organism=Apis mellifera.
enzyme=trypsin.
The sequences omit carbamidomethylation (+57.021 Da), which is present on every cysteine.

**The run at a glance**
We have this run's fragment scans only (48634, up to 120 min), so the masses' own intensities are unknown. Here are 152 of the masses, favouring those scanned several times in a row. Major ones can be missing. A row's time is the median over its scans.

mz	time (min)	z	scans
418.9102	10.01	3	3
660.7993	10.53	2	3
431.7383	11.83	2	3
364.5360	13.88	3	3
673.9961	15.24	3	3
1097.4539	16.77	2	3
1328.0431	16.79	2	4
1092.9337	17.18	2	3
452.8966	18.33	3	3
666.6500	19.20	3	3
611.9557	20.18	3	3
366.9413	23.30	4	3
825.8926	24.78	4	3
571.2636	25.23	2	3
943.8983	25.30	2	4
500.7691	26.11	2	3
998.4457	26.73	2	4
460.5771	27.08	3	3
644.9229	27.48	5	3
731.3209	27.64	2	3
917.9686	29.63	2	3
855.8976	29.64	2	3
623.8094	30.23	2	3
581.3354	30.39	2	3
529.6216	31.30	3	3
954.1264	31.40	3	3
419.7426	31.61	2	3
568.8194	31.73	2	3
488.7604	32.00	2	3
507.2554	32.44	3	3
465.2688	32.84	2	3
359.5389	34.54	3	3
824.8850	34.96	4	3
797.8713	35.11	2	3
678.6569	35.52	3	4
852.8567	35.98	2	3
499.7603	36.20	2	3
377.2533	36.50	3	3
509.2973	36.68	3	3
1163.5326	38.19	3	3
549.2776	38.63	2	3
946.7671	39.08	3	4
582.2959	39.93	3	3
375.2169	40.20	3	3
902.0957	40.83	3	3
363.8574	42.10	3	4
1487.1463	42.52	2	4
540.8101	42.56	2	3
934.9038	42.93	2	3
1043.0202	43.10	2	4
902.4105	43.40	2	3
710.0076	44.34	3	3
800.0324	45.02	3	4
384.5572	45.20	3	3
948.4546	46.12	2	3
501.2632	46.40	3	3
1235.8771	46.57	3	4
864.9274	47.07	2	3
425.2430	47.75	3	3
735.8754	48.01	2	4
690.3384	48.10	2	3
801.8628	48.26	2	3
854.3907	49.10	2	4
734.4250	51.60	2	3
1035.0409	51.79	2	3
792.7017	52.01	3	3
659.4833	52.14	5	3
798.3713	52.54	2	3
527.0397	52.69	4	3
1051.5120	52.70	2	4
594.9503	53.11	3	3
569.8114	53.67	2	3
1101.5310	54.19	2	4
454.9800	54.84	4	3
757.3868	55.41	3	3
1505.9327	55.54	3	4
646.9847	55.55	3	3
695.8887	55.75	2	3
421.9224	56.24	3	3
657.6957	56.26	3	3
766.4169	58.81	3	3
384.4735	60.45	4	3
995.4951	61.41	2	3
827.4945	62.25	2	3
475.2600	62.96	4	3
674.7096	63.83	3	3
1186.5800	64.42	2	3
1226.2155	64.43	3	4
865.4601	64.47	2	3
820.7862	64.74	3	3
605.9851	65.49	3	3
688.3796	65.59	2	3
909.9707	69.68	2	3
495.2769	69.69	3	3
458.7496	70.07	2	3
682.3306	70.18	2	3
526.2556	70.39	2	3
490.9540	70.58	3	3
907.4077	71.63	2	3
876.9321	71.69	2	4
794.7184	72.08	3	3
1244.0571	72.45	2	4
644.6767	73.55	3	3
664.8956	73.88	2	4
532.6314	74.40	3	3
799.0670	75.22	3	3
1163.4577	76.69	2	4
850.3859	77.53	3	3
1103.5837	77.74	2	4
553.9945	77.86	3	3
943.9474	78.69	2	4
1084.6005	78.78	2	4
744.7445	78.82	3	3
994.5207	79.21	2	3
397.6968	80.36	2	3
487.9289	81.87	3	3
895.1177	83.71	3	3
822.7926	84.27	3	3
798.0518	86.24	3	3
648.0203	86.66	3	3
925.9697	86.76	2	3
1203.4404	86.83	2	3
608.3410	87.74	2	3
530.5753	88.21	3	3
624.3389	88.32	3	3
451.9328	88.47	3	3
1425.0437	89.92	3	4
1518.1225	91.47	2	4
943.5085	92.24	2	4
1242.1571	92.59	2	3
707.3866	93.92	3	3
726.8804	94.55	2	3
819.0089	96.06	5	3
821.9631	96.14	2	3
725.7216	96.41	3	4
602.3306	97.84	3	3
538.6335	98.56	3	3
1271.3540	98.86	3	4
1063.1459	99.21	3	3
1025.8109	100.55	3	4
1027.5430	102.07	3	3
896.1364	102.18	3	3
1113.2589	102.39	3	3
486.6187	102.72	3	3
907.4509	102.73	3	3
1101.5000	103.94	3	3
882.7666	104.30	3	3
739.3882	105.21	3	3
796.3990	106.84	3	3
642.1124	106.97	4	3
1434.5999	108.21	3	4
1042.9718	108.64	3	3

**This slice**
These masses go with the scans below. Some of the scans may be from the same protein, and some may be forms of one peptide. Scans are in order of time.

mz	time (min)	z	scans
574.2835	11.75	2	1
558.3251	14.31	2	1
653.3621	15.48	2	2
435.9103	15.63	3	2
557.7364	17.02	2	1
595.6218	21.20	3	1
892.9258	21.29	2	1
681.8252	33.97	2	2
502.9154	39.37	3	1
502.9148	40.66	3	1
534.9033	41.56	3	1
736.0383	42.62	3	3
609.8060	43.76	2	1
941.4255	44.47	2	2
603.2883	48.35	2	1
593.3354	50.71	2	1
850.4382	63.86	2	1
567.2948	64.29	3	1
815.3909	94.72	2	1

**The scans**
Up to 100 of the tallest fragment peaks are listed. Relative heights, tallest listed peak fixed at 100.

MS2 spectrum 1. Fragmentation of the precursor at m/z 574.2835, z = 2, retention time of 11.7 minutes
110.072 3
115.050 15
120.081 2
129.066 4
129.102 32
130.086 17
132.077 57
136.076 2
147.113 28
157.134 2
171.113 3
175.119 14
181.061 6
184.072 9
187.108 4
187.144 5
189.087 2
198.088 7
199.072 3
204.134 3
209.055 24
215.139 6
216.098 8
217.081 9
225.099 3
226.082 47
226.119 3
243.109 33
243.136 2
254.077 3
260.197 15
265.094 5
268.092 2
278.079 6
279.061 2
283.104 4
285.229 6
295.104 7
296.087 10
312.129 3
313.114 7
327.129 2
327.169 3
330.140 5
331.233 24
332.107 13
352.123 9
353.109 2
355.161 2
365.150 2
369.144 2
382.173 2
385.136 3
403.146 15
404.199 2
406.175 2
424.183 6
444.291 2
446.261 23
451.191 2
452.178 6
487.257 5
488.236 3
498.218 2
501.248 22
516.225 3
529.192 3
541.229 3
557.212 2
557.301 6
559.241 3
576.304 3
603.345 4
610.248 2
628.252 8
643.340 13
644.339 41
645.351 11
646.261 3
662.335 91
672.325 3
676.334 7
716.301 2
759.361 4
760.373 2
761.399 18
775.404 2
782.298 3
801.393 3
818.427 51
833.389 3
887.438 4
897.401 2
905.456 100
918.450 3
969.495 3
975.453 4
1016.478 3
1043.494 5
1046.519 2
Candidate sequences:
- NQSGVSEDALK	99%
What each peak is: y1-H2O = 129.10, y1-NH3 = 130.09, y1 = 147.11, int VS = 187.11, int SE-CO = 189.09, int QS-H2O = 198.09, int SE-H2O = 199.07, int QS = 216.10, int SE = 217.08, b2-H2O = 225.10, b2-NH3 = 226.08, b2 = 243.11, y2 = 260.20, b3-H2O = 312.13, b3-NH3 = 313.11, b3 = 330.14, y3 = 331.23, int SED = 332.11, int SEDA = 403.15, y4 = 446.26, y6 = 662.34, y7 = 761.40, y8-NH3 = 801.39, y8 = 818.43, y9-H2O = 887.44, y9 = 905.46

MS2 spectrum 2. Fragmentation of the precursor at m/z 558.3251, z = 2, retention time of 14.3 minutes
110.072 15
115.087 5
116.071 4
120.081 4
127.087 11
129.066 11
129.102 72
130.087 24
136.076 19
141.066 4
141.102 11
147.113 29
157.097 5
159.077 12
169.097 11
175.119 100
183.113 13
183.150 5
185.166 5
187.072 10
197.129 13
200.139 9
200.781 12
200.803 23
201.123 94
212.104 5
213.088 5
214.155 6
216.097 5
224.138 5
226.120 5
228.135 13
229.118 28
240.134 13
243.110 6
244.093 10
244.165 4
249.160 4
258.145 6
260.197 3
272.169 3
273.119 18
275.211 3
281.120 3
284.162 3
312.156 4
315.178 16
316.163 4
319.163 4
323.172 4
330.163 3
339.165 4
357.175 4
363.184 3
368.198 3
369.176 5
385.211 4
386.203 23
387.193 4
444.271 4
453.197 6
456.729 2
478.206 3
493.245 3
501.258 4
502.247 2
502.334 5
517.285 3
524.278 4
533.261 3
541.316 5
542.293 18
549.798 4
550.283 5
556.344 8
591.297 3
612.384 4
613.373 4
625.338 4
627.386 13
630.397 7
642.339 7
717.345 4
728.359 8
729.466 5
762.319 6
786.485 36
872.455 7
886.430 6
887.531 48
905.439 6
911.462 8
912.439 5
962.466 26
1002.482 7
Candidate sequences:
- DLTGVQNLKK	99%
What each peak is: y1-H2O = 129.10, y1-NH3 = 130.09, y1 = 147.11, a2 = 201.12, b2 = 229.12, int TGV-H2O = 240.13, int TGV = 258.15, y2 = 275.21, b3-H2O = 312.16, b3 = 330.16, b4-H2O = 369.18, int TGVQ = 386.20, b4 = 387.19, y8++ = 444.27, y4 = 502.33, y5-NH3 = 613.37, y5 = 630.40, b7 = 728.36, y6 = 729.47, y7 = 786.49, y8 = 887.53

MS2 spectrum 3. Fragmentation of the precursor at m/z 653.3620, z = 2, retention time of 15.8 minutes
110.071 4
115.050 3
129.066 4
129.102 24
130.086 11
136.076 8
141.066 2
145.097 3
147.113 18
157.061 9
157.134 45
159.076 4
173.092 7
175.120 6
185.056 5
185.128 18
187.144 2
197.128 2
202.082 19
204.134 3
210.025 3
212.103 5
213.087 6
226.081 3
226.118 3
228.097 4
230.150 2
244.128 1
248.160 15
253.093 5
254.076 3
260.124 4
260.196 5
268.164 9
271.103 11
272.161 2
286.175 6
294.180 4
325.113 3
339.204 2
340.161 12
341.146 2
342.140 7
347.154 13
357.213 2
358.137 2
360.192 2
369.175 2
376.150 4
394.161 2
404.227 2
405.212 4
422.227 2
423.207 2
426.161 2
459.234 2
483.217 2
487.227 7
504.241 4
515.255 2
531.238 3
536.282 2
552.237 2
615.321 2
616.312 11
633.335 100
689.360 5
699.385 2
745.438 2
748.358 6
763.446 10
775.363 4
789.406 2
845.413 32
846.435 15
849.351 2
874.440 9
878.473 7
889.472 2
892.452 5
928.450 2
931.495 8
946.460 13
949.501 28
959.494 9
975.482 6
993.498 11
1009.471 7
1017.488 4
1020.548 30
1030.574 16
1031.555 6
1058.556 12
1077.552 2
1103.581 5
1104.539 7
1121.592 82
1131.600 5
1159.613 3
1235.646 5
Candidate sequences:
- AITAADRPYVTK	99%
What each peak is: y1-H2O = 129.10, y1-NH3 = 130.09, Y immonium = 136.08, y1 = 147.11, a2 = 157.13, b2 = 185.13, int TAA-H2O = 226.12, y2-H2O = 230.15, int TAA = 244.13, y2 = 248.16, b3-H2O = 268.16, b3 = 286.18, b4-H2O = 339.20, b4 = 357.21, int PYV = 360.19, b7 = 699.39, y6-H2O = 745.44, y6 = 763.45, y7 = 878.47, y8-H2O = 931.50, y8 = 949.50, b9 = 959.49, y9 = 1020.55, a10 = 1030.57, b10 = 1058.56, y10-H2O = 1103.58, y10 = 1121.59, b11 = 1159.61
Apparently also in the isolation window: NSSATPDPNQFK (2+, m/z 653.31): b2 = 202.08, y2 = 294.18, y4 = 536.28, y5 = 633.34, y6 = 748.36, y7 = 845.41, y8 = 946.46, y10 = 1104.54

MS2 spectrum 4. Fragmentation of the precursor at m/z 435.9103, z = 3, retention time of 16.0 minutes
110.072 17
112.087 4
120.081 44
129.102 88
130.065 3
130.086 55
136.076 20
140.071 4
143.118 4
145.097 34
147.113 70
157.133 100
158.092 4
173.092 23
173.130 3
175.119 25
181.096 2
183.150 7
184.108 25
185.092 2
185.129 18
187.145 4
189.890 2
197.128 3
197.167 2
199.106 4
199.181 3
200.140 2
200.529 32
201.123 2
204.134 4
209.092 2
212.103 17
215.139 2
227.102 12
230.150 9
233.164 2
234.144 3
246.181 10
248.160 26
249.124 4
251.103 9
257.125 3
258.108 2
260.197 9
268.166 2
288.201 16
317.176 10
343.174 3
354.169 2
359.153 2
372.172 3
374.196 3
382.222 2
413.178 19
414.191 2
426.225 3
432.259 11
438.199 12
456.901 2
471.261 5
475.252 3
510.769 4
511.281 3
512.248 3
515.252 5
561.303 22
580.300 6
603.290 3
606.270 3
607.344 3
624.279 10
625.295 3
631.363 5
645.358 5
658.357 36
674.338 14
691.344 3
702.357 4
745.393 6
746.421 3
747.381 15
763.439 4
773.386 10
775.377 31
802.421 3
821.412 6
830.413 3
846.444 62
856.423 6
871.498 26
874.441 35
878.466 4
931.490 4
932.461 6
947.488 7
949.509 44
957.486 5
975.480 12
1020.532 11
Same neutral mass as scan 3, at another charge and at about the same time. Recurring here: scan 3's b2, y1, y2, y6, y7, y8 and y9.
Candidate sequences:
- AITAADRPYVTK	99%
What each peak is: R-NH3 immonium = 112.09, y1-H2O = 129.10, y1-NH3 = 130.09, Y immonium = 136.08, y1 = 147.11, a2 = 157.13, b2 = 185.13, y2-H2O = 230.15, y2 = 248.16, int AAD = 258.11, b3-H2O = 268.17, int TAAD = 359.15, y6++ = 382.22, y8++ = 475.25, y9++ = 510.77, y10++ = 561.30, b11++ = 580.30, y5 = 607.34, y6-NH3 = 746.42, y6 = 763.44, y7 = 878.47, y8-H2O = 931.49, y8-NH3 = 932.46, y8 = 949.51, y9 = 1020.53

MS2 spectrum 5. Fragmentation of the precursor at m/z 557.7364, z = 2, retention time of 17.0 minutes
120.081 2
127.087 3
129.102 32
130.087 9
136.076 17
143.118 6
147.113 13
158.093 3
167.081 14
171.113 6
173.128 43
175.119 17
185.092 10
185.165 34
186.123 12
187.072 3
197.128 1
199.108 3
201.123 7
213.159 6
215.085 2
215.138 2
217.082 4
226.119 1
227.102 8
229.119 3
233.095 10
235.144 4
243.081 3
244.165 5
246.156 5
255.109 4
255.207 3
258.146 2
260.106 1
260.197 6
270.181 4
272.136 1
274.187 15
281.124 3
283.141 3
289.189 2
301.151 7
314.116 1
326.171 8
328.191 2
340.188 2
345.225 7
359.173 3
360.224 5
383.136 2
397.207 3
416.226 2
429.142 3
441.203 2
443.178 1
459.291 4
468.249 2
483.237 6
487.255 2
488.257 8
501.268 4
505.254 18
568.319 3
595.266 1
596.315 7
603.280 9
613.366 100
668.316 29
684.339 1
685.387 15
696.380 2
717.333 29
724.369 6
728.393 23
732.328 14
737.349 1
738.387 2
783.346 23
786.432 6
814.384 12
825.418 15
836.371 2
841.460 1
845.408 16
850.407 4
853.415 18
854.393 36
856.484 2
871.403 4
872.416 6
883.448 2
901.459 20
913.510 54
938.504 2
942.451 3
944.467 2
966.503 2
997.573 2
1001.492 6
Candidate sequences:
- EMADYCVAR	99%
What each peak is: Y immonium = 136.08, y1-NH3 = 158.09, y1 = 175.12, a2 = 233.10, b2-H2O = 243.08, y2 = 246.16, b3-H2O = 314.12, y3 = 345.23, b4-H2O = 429.14, y4 = 505.25, y5 = 668.32, y6 = 783.35, y7-H2O = 836.37
Apparently also in the isolation window: LGVIEDAQNR (2+, m/z 557.80): b2 = 171.11, b3 = 270.18, y4 = 488.26, y5 = 603.28, y6 = 732.33, y7 = 845.41

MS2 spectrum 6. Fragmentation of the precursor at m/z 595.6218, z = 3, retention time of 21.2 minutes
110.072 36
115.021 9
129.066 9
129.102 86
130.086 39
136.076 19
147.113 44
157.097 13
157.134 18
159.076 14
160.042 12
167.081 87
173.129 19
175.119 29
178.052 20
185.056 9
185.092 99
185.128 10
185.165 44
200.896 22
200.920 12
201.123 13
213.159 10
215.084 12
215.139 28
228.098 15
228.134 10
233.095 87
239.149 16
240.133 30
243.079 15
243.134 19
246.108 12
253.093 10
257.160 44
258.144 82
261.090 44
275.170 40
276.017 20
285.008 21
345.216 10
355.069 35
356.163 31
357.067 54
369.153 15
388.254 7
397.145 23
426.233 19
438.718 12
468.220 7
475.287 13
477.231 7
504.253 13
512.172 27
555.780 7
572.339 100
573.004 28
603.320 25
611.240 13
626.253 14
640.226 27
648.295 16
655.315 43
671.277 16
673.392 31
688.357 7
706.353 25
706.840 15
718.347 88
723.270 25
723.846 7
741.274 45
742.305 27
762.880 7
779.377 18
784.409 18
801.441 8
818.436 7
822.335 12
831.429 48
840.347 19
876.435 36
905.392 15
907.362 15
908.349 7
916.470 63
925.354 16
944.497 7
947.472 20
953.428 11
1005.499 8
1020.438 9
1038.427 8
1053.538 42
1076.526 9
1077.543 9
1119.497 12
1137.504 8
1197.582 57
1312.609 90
Candidate sequences:
- EMLVDSGHDQTPSIQK	99%
What each peak is: H immonium = 110.07, y1-H2O = 129.10, y1-NH3 = 130.09, y1 = 147.11, a2 = 233.10, b2-H2O = 243.08, y2-H2O = 257.16, y2-NH3 = 258.14, b2 = 261.09, y2 = 275.17, b3-H2O = 356.16, y3 = 388.25, int DSGH = 397.15, int PSIQ = 426.23, y4 = 475.29, y10++ = 555.78, y5 = 572.34, y12-NH3++ = 648.30, y6 = 673.39, y13++ = 706.35, y14++ = 762.88, y7-NH3 = 784.41, y7 = 801.44, y8 = 916.47, y9 = 1053.54, y11 = 1197.58, y12 = 1312.61

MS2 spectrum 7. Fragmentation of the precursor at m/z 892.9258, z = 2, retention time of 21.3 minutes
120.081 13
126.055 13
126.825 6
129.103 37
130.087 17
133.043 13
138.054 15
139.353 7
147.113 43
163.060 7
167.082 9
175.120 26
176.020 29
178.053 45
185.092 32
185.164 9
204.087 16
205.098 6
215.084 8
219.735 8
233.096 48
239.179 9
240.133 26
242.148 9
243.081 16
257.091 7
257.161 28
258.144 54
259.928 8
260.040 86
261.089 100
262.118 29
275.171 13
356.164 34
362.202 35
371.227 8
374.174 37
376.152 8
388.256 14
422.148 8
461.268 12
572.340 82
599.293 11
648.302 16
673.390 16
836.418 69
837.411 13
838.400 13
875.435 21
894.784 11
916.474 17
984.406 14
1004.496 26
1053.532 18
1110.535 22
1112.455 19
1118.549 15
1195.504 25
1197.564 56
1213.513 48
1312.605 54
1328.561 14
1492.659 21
The same neutral mass as scan 6, at another charge and at about the same time. Recurring here: that scan's y1, y2, y3, y5, y6, y8, y9 and y12.
Candidate sequences:
- EMLVDSGHDQTPSIQK	99%
What each peak is: y1-H2O = 129.10, y1-NH3 = 130.09, y1 = 147.11, int PS-H2O = 167.08, int PS = 185.09, a2 = 233.10, int IQ = 242.15, b2-H2O = 243.08, y2-H2O = 257.16, y2-NH3 = 258.14, b2 = 261.09, y2 = 275.17, b3-H2O = 356.16, y3-NH3 = 371.23, b3 = 374.17, y3 = 388.26, y5 = 572.34, y11++ = 599.29, y12-NH3++ = 648.30, y6 = 673.39, y8 = 916.47, b9 = 984.41, y9 = 1053.53, b10 = 1112.46, b11-H2O = 1195.50, b11 = 1213.51, y12 = 1312.61, b14-H2O = 1492.66

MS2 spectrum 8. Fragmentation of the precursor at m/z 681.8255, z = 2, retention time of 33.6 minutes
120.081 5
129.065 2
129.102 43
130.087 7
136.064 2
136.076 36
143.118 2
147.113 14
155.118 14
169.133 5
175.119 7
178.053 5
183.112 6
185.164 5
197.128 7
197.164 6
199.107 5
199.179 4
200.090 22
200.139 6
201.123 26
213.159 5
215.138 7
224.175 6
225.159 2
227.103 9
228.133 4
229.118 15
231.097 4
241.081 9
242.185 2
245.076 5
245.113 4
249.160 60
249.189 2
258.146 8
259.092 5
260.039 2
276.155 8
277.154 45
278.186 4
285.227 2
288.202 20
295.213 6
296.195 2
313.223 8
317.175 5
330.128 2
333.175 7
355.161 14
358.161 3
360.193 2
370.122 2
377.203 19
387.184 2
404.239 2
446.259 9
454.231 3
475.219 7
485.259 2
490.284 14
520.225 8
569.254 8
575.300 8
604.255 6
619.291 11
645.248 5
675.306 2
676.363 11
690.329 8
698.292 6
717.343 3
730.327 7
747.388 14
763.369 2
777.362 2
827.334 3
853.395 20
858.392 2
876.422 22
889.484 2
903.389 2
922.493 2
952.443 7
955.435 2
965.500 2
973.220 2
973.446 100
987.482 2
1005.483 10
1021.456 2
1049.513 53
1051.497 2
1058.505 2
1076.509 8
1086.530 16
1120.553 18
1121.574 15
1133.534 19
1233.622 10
Candidate sequences:
- VEEEEAWITEK	90%
What each peak is: y1-H2O = 129.10, y1-NH3 = 130.09, y1 = 147.11, a2 = 201.12, b2 = 229.12, y2-H2O = 258.15, y2 = 276.16, b3 = 358.16, y3 = 377.20, y4 = 490.28, y5 = 676.36, y8-H2O = 987.48, y8 = 1005.48
Apparently also in the isolation window: KLAPVYDELGEK (2+, m/z 681.37): b2 = 242.19, b3 = 313.22, y3 = 333.18, y4 = 446.26, y5 = 575.30, y6 = 690.33, y7 = 853.40, y9 = 1049.51, y10 = 1120.55

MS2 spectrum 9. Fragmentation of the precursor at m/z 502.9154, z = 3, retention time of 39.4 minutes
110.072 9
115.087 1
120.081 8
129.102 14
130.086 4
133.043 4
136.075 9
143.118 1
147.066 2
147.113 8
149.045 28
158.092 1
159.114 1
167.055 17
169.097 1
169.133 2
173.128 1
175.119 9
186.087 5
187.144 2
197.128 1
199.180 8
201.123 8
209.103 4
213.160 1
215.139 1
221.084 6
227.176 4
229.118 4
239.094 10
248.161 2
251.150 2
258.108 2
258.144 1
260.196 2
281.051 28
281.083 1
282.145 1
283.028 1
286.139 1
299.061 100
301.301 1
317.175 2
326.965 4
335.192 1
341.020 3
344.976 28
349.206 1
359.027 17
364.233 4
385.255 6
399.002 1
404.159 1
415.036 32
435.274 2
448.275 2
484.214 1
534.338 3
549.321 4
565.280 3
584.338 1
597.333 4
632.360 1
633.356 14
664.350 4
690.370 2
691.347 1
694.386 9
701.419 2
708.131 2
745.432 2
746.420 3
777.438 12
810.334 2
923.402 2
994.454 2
Candidate sequences:
- CKDICEAGEALIK	90%
What each peak is: y1-H2O = 129.10, y1-NH3 = 130.09, a1 = 133.04, y1 = 147.11, y3++ = 187.14, y2 = 260.20, b3 = 404.16, y7 = 701.42
Apparently also in the isolation window: ILHAVQTIGQLSTK (3+, m/z 503.63): b2 = 227.18, y2 = 248.16, y3 = 335.19, b3 = 364.23, b4 = 435.27, y4 = 448.28, b5 = 534.34, y6 = 633.36

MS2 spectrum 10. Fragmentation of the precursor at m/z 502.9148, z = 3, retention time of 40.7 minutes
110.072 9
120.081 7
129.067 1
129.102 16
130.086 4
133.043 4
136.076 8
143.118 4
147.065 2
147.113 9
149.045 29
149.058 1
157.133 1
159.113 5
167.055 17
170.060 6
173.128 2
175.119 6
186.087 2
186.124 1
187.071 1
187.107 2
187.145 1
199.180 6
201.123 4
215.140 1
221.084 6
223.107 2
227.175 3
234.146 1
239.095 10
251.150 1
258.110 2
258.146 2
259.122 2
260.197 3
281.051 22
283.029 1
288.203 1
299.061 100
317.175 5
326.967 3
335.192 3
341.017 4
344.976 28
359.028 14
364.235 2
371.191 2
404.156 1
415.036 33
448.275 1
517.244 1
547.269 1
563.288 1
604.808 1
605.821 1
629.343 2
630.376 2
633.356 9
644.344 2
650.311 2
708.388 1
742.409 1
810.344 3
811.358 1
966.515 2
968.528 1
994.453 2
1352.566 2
Same precursor as scan 9. Shared peaks include that scan's b3, y1, y2 and y3++.
Candidate sequences:
- CKDICEAGEALIK	90%
What each peak is: y1-H2O = 129.10, y1-NH3 = 130.09, a1 = 133.04, y1 = 147.11, y3++ = 187.15, b4++ = 259.12, y2 = 260.20, b3 = 404.16, b4 = 517.24, y6 = 630.38
Apparently also in the isolation window: ILHAVQTIGQLSTK (3+, m/z 503.63): b2 = 227.18, y3 = 335.19, b3 = 364.24, y4 = 448.28, y6 = 633.36

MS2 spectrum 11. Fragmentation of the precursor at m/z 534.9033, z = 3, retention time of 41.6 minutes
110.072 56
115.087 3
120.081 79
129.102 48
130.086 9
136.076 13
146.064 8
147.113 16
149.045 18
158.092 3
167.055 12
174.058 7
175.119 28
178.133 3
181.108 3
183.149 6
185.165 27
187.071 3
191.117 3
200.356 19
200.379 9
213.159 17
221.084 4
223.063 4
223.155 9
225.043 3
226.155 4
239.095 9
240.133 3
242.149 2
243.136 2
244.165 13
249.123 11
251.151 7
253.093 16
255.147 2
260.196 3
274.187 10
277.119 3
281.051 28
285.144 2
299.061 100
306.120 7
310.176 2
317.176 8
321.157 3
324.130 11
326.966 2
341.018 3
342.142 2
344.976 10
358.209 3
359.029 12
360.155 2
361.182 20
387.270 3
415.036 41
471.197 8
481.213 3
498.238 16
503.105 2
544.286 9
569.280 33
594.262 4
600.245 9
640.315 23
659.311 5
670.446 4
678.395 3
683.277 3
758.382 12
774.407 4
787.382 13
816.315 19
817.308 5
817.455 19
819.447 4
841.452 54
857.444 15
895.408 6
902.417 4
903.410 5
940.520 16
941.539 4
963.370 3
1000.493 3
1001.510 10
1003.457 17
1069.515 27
Candidate sequences:
- HDAFETDFAAHGER	99%
What each peak is: H immonium = 110.07, F immonium = 120.08, y1-NH3 = 158.09, y1 = 175.12, b2 = 253.09, y5++ = 285.14, b3-H2O = 306.12, b3 = 324.13, b6-H2O++ = 342.14, y3 = 361.18, b4 = 471.20, y4-NH3 = 481.21, y4 = 498.24, y5 = 569.28, b5 = 600.25, y6 = 640.32, b6-H2O = 683.28, y7 = 787.38, b7 = 816.32, y8 = 902.42, y9 = 1003.46

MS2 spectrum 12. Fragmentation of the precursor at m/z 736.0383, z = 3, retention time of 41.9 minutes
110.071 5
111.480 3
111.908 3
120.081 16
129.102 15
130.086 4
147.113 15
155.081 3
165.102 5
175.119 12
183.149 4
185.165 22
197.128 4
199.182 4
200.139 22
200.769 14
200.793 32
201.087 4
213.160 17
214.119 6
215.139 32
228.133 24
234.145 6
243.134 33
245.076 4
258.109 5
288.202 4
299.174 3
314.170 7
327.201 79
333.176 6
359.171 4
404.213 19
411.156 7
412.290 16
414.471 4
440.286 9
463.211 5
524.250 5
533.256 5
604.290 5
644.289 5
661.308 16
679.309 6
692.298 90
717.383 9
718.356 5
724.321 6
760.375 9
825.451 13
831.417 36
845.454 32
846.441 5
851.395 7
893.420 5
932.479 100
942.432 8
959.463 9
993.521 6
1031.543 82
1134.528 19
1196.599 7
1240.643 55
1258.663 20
Candidate sequences:
- LEAELGSHEPAIQAVQEAGEK	99%
What each peak is: H immonium = 110.07, y1-H2O = 129.10, y1-NH3 = 130.09, y1 = 147.11, a2 = 215.14, b2 = 243.13, int EAG = 258.11, b3 = 314.17, y3 = 333.18, y4 = 404.21, y5 = 533.26, y6-NH3 = 644.29, y6 = 661.31, y7 = 760.38, y8 = 831.42, b17-NH3++ = 893.42, y9 = 959.46, b11 = 1134.53, y12 = 1240.64

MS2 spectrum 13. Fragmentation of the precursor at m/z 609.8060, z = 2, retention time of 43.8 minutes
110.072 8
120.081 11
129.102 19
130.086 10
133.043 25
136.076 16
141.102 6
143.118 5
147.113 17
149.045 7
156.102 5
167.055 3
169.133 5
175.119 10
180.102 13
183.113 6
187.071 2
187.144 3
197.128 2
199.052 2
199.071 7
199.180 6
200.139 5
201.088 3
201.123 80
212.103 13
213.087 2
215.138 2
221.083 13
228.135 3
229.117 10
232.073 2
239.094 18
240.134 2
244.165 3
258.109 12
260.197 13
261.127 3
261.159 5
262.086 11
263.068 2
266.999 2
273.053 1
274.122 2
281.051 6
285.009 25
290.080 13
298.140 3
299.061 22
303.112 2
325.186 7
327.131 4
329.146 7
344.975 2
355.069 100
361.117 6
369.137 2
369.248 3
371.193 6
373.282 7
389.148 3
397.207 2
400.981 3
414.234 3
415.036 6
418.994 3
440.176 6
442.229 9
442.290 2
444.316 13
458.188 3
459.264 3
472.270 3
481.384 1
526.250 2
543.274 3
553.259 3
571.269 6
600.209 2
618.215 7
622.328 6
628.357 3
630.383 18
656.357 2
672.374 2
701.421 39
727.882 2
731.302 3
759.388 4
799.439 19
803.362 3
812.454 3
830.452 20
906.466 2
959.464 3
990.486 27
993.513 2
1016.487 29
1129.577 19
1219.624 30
Against scan 10, this peptide measures about 288.13 Da lighter. Recurring here: scan 10's y1, y2 and y6. Shifted by that mass: that scan's b4 to 229.12 (b2 here).
Candidate sequences:
- DICEAGEALIK	99%
What each peak is: y1-H2O = 129.10, y1-NH3 = 130.09, C(cam) immonium = 133.04, y1 = 147.11, a2 = 201.12, b2 = 229.12, int EAG = 258.11, y2 = 260.20, int AGEA = 329.15, int CEA = 361.12, int GEAL = 371.19, y3 = 373.28, b3 = 389.15, y4 = 444.32, y6 = 630.38, y7 = 701.42, y8-H2O = 812.45, y8 = 830.45, y9 = 990.49

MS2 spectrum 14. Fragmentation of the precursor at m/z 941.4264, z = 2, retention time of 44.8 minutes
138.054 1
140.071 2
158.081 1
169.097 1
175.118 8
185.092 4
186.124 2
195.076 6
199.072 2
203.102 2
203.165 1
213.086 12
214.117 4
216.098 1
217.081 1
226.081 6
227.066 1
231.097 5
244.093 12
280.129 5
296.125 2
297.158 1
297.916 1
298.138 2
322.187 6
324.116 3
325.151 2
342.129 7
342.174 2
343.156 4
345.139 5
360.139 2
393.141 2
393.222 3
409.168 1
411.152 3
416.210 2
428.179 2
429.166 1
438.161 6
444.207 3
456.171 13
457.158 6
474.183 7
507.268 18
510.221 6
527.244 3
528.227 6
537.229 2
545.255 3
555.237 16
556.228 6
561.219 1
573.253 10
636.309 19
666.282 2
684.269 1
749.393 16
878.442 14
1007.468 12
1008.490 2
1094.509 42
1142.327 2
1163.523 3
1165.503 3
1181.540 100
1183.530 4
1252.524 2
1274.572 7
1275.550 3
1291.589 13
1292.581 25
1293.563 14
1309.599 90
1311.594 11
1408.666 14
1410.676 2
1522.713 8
Candidate sequences:
- ETENVQSSEEIENAFR	99%
What each peak is: y1 = 175.12, int NV-CO = 186.12, int SE-H2O = 199.07, a2 = 203.10, b2-H2O = 213.09, int NV = 214.12, int QS = 216.10, int SE = 217.08, int EN-H2O = 226.08, b2 = 231.10, int EN = 244.09, y2 = 322.19, b3-H2O = 342.13, int NVQ = 342.17, int TEN = 345.14, b3 = 360.14, y3 = 393.22, int TENV = 444.21, b4-H2O = 456.17, b4-NH3 = 457.16, b4 = 474.18, y4 = 507.27, a5 = 545.26, b5-H2O = 555.24, b5-NH3 = 556.23, b5 = 573.25, y5 = 636.31, y6 = 749.39, y7 = 878.44, y8 = 1007.47, y9 = 1094.51, y10-H2O = 1163.52, y10 = 1181.54, y11-H2O = 1291.59, y11-NH3 = 1292.58, y11 = 1309.60, y12 = 1408.67, y13 = 1522.71

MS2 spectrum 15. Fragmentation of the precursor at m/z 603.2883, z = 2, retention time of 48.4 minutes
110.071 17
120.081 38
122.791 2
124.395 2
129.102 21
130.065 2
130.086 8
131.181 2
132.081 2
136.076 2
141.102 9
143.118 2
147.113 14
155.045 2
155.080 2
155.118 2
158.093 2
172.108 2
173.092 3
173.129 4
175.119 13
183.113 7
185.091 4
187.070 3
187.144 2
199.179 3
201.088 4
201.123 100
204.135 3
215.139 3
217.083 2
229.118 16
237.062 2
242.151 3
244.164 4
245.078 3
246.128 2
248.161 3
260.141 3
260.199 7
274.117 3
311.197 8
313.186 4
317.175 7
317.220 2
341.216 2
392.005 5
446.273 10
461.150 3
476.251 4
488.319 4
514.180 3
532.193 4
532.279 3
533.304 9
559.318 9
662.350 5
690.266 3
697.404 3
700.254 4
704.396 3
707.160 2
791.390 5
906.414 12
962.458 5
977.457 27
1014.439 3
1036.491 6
Candidate sequences:
- DIADEESWIK	99%
What each peak is: y1-H2O = 129.10, y1-NH3 = 130.09, y1 = 147.11, int AD = 187.07, a2 = 201.12, int ES = 217.08, b2 = 229.12, int DE = 245.08, y2 = 260.20, int SW = 274.12, y3 = 446.27, int DEES = 461.15, y4 = 533.30, y5 = 662.35, y6 = 791.39, y7 = 906.41, y8 = 977.46

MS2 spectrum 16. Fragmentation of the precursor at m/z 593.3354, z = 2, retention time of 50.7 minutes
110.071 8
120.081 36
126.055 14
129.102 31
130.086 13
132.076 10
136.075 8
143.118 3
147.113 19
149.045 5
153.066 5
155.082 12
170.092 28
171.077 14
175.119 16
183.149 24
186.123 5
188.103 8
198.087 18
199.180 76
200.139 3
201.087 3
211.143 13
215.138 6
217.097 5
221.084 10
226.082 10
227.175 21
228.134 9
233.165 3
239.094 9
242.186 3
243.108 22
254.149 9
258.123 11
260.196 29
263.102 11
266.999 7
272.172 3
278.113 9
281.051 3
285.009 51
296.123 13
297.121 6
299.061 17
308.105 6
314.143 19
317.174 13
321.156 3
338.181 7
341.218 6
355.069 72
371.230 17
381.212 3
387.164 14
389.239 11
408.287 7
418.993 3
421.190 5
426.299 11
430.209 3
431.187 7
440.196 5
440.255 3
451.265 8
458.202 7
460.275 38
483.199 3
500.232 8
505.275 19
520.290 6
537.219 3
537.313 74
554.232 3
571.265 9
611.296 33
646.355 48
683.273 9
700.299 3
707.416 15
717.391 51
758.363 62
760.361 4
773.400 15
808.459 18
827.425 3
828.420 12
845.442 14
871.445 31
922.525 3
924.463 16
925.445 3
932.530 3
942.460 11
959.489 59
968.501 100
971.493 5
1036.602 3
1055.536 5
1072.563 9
Candidate sequences:
- LLNQAWAELK	99%
What each peak is: y1-H2O = 129.10, y1-NH3 = 130.09, y1 = 147.11, a2 = 199.18, b2 = 227.18, y2-H2O = 242.19, y2 = 260.20, int NQA = 314.14, b3 = 341.22, y3-H2O = 371.23, int WAE = 387.16, y3 = 389.24, b4-H2O = 451.27, int AWAE = 458.20, y4 = 460.28, y5 = 646.36, y6 = 717.39, y7-NH3 = 828.42, y7 = 845.44, y8-NH3 = 942.46, y8 = 959.49

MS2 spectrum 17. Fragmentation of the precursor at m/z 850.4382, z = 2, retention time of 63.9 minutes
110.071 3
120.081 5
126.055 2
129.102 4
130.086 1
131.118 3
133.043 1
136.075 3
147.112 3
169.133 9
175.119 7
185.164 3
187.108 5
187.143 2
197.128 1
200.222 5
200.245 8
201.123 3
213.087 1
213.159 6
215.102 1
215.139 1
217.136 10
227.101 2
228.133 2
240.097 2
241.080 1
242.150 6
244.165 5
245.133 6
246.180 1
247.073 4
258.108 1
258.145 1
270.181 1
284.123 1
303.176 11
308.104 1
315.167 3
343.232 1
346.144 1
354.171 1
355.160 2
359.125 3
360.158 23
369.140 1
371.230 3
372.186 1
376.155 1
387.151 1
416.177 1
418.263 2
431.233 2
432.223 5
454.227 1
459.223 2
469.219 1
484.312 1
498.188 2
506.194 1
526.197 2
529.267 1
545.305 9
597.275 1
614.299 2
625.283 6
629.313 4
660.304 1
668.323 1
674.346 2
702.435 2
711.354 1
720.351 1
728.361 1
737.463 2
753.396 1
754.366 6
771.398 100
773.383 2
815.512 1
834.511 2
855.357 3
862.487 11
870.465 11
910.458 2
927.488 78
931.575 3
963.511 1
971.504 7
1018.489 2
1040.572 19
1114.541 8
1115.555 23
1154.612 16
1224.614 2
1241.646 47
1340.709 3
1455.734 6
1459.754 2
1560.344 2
Candidate sequences:
- LMDVSNLGVPEIEQR	99%
What each peak is: int VP-CO = 169.13, y1 = 175.12, int VS = 187.11, int VP = 197.13, int DV = 215.10, a2 = 217.14, int PE = 227.10, int NL = 228.13, int EQ-H2O = 240.10, b2 = 245.13, int MD = 247.07, int EQ = 258.11, int LGV = 270.18, y2 = 303.18, int SNL = 315.17, int MDV = 346.14, b3 = 360.16, int SNLG = 372.19, int DVSN = 416.18, a4 = 431.23, y3 = 432.22, b4 = 459.22, y4 = 545.31, b6 = 660.30, y5 = 674.35, y6-H2O = 753.40, y6-NH3 = 754.37, y6 = 771.40, b7 = 773.38, y7 = 870.47, y8-NH3 = 910.46, y8 = 927.49, y9 = 1040.57, y10 = 1154.61, y11-NH3 = 1224.61, y11 = 1241.65, y12 = 1340.71, y13 = 1455.73

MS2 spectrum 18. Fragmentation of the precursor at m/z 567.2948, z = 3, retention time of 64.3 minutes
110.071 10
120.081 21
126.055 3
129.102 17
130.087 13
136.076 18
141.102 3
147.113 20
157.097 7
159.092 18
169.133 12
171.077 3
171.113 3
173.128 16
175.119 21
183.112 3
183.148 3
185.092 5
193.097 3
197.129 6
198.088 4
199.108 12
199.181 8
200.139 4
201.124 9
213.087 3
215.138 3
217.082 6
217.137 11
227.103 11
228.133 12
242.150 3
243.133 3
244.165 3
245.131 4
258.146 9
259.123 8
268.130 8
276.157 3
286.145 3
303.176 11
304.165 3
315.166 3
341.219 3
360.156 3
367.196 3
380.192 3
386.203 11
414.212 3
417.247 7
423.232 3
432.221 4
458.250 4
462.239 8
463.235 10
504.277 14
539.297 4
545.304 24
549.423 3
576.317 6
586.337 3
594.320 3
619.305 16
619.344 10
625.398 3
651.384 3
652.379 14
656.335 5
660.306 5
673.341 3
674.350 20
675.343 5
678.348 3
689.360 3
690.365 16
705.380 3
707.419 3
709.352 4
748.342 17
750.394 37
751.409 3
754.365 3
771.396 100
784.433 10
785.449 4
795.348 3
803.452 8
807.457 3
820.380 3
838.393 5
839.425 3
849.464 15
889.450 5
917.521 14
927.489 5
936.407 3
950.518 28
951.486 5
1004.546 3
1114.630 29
The same neutral mass as scan 17, at another charge and at about the same time. The peaks in common include that scan's b6, y1, y2, y3, y4, y5, y6 and y8.
Candidate sequences:
- LMDVSNLGVPEIEQR	99%
What each peak is: y1 = 175.12, a2 = 217.14, b2 = 245.13, y2 = 303.18, int SNL = 315.17, b3 = 360.16, y6++ = 386.20, y3-H2O = 414.21, y3 = 432.22, y4 = 545.30, y5-H2O = 656.34, b6 = 660.31, y5 = 674.35, y6-NH3 = 754.37, y6 = 771.40, y8 = 927.49
Apparently also in the isolation window: LEHTLDELEDSLER (3+, m/z 566.94): b2 = 243.13, b3 = 380.19, y3 = 417.25, y4 = 504.28, b5 = 594.32, y5 = 619.31, b6 = 709.35, y6 = 748.34, b7 = 838.39

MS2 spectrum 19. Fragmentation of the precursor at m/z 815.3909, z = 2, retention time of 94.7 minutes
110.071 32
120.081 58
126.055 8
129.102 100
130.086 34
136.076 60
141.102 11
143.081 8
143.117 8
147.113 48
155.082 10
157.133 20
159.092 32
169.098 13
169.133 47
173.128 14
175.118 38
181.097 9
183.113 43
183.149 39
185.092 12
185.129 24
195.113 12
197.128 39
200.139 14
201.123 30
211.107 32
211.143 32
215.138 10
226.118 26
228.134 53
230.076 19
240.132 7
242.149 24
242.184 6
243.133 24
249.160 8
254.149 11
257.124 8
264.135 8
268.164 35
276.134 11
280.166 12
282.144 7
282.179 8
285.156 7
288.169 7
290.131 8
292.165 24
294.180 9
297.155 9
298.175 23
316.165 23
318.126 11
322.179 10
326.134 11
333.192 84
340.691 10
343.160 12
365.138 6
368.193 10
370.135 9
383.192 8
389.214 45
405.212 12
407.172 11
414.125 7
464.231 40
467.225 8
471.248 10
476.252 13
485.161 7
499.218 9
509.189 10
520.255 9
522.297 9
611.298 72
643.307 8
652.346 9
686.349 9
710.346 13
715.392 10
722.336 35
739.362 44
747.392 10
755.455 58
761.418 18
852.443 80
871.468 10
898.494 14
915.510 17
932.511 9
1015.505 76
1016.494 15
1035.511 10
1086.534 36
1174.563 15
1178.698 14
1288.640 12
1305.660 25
Candidate sequences:
- LNDNSAYLQFMWK	99%
What each peak is: F immonium = 120.08, y1-H2O = 129.10, y1-NH3 = 130.09, Y immonium = 136.08, y1 = 147.11, W immonium = 159.09, a2 = 200.14, b2-NH3 = 211.11, b2 = 228.13, y2-NH3 = 316.17, b3-NH3 = 326.13, y2 = 333.19, b3 = 343.16, int YLQ = 405.21, int QFM = 407.17, y3 = 464.23, int AYLQ = 476.25, int LQFM = 520.26, y4 = 611.30, y5-NH3 = 722.34, y5 = 739.36, y6 = 852.44, y7 = 1015.51, y8 = 1086.53

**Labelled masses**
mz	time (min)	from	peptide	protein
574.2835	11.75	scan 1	NQSGVSEDALK	Spectrin alpha chain isoform X1 (A0A7M7IGA1)
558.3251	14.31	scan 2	DLTGVQNLKK	Spectrin alpha chain isoform X1 (A0A7M7IGA1)
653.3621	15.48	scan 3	AITAADRPYVTK	Spectrin alpha chain isoform X1 (A0A7M7IGA1)
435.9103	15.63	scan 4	AITAADRPYVTK	Spectrin alpha chain isoform X1 (A0A7M7IGA1)
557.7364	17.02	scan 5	EMADYCVAR	Spectrin alpha chain isoform X1 (A0A7M7IGA1)
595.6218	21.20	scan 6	EMLVDSGHDQTPSIQK	Spectrin alpha chain isoform X1 (A0A7M7IGA1)
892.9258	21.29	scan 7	EMLVDSGHDQTPSIQK	Spectrin alpha chain isoform X1 (A0A7M7IGA1)
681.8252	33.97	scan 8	VEEEEAWITEK	Spectrin alpha chain isoform X1 (A0A7M7IGA1)
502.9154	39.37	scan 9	CKDICEAGEALIK	Spectrin alpha chain isoform X1 (A0A7M7IGA1)
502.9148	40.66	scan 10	CKDICEAGEALIK	Spectrin alpha chain isoform X1 (A0A7M7IGA1)
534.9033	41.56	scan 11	HDAFETDFAAHGER	Spectrin alpha chain isoform X1 (A0A7M7IGA1)
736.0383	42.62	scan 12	LEAELGSHEPAIQAVQEAGEK	Spectrin alpha chain isoform X1 (A0A7M7IGA1)
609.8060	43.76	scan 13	DICEAGEALIK	Spectrin alpha chain isoform X1 (A0A7M7IGA1)
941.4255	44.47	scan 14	ETENVQSSEEIENAFR	Spectrin alpha chain isoform X1 (A0A7M7IGA1)
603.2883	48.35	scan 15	DIADEESWIK	Spectrin alpha chain isoform X1 (A0A7M7IGA1)
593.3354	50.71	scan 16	LLNQAWAELK	Spectrin alpha chain isoform X1 (A0A7M7IGA1)
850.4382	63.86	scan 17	LMDVSNLGVPEIEQR	Spectrin alpha chain isoform X1 (A0A7M7IGA1)
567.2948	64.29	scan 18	LMDVSNLGVPEIEQR	Spectrin alpha chain isoform X1 (A0A7M7IGA1)
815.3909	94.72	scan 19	LNDNSAYLQFMWK	Spectrin alpha chain isoform X1 (A0A7M7IGA1)

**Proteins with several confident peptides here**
- Scans 1, 2, 3, 4, 5, 6, 7, 8, 9, 10, 11, 12, 13, 14, 15, 16, 17, 18 and 19: 15 peptides of Spectrin alpha chain isoform X1 (551291, A0A7M7IGA1). These scans cover residues 1738-1747, 1761-1770, 1775-1810, 1813-1822, 1845-1855, 1878-1904, 1938-1950, 2007-2022, 2276-2286, 2359-2386 and 2396-2404 of its 2433 residues.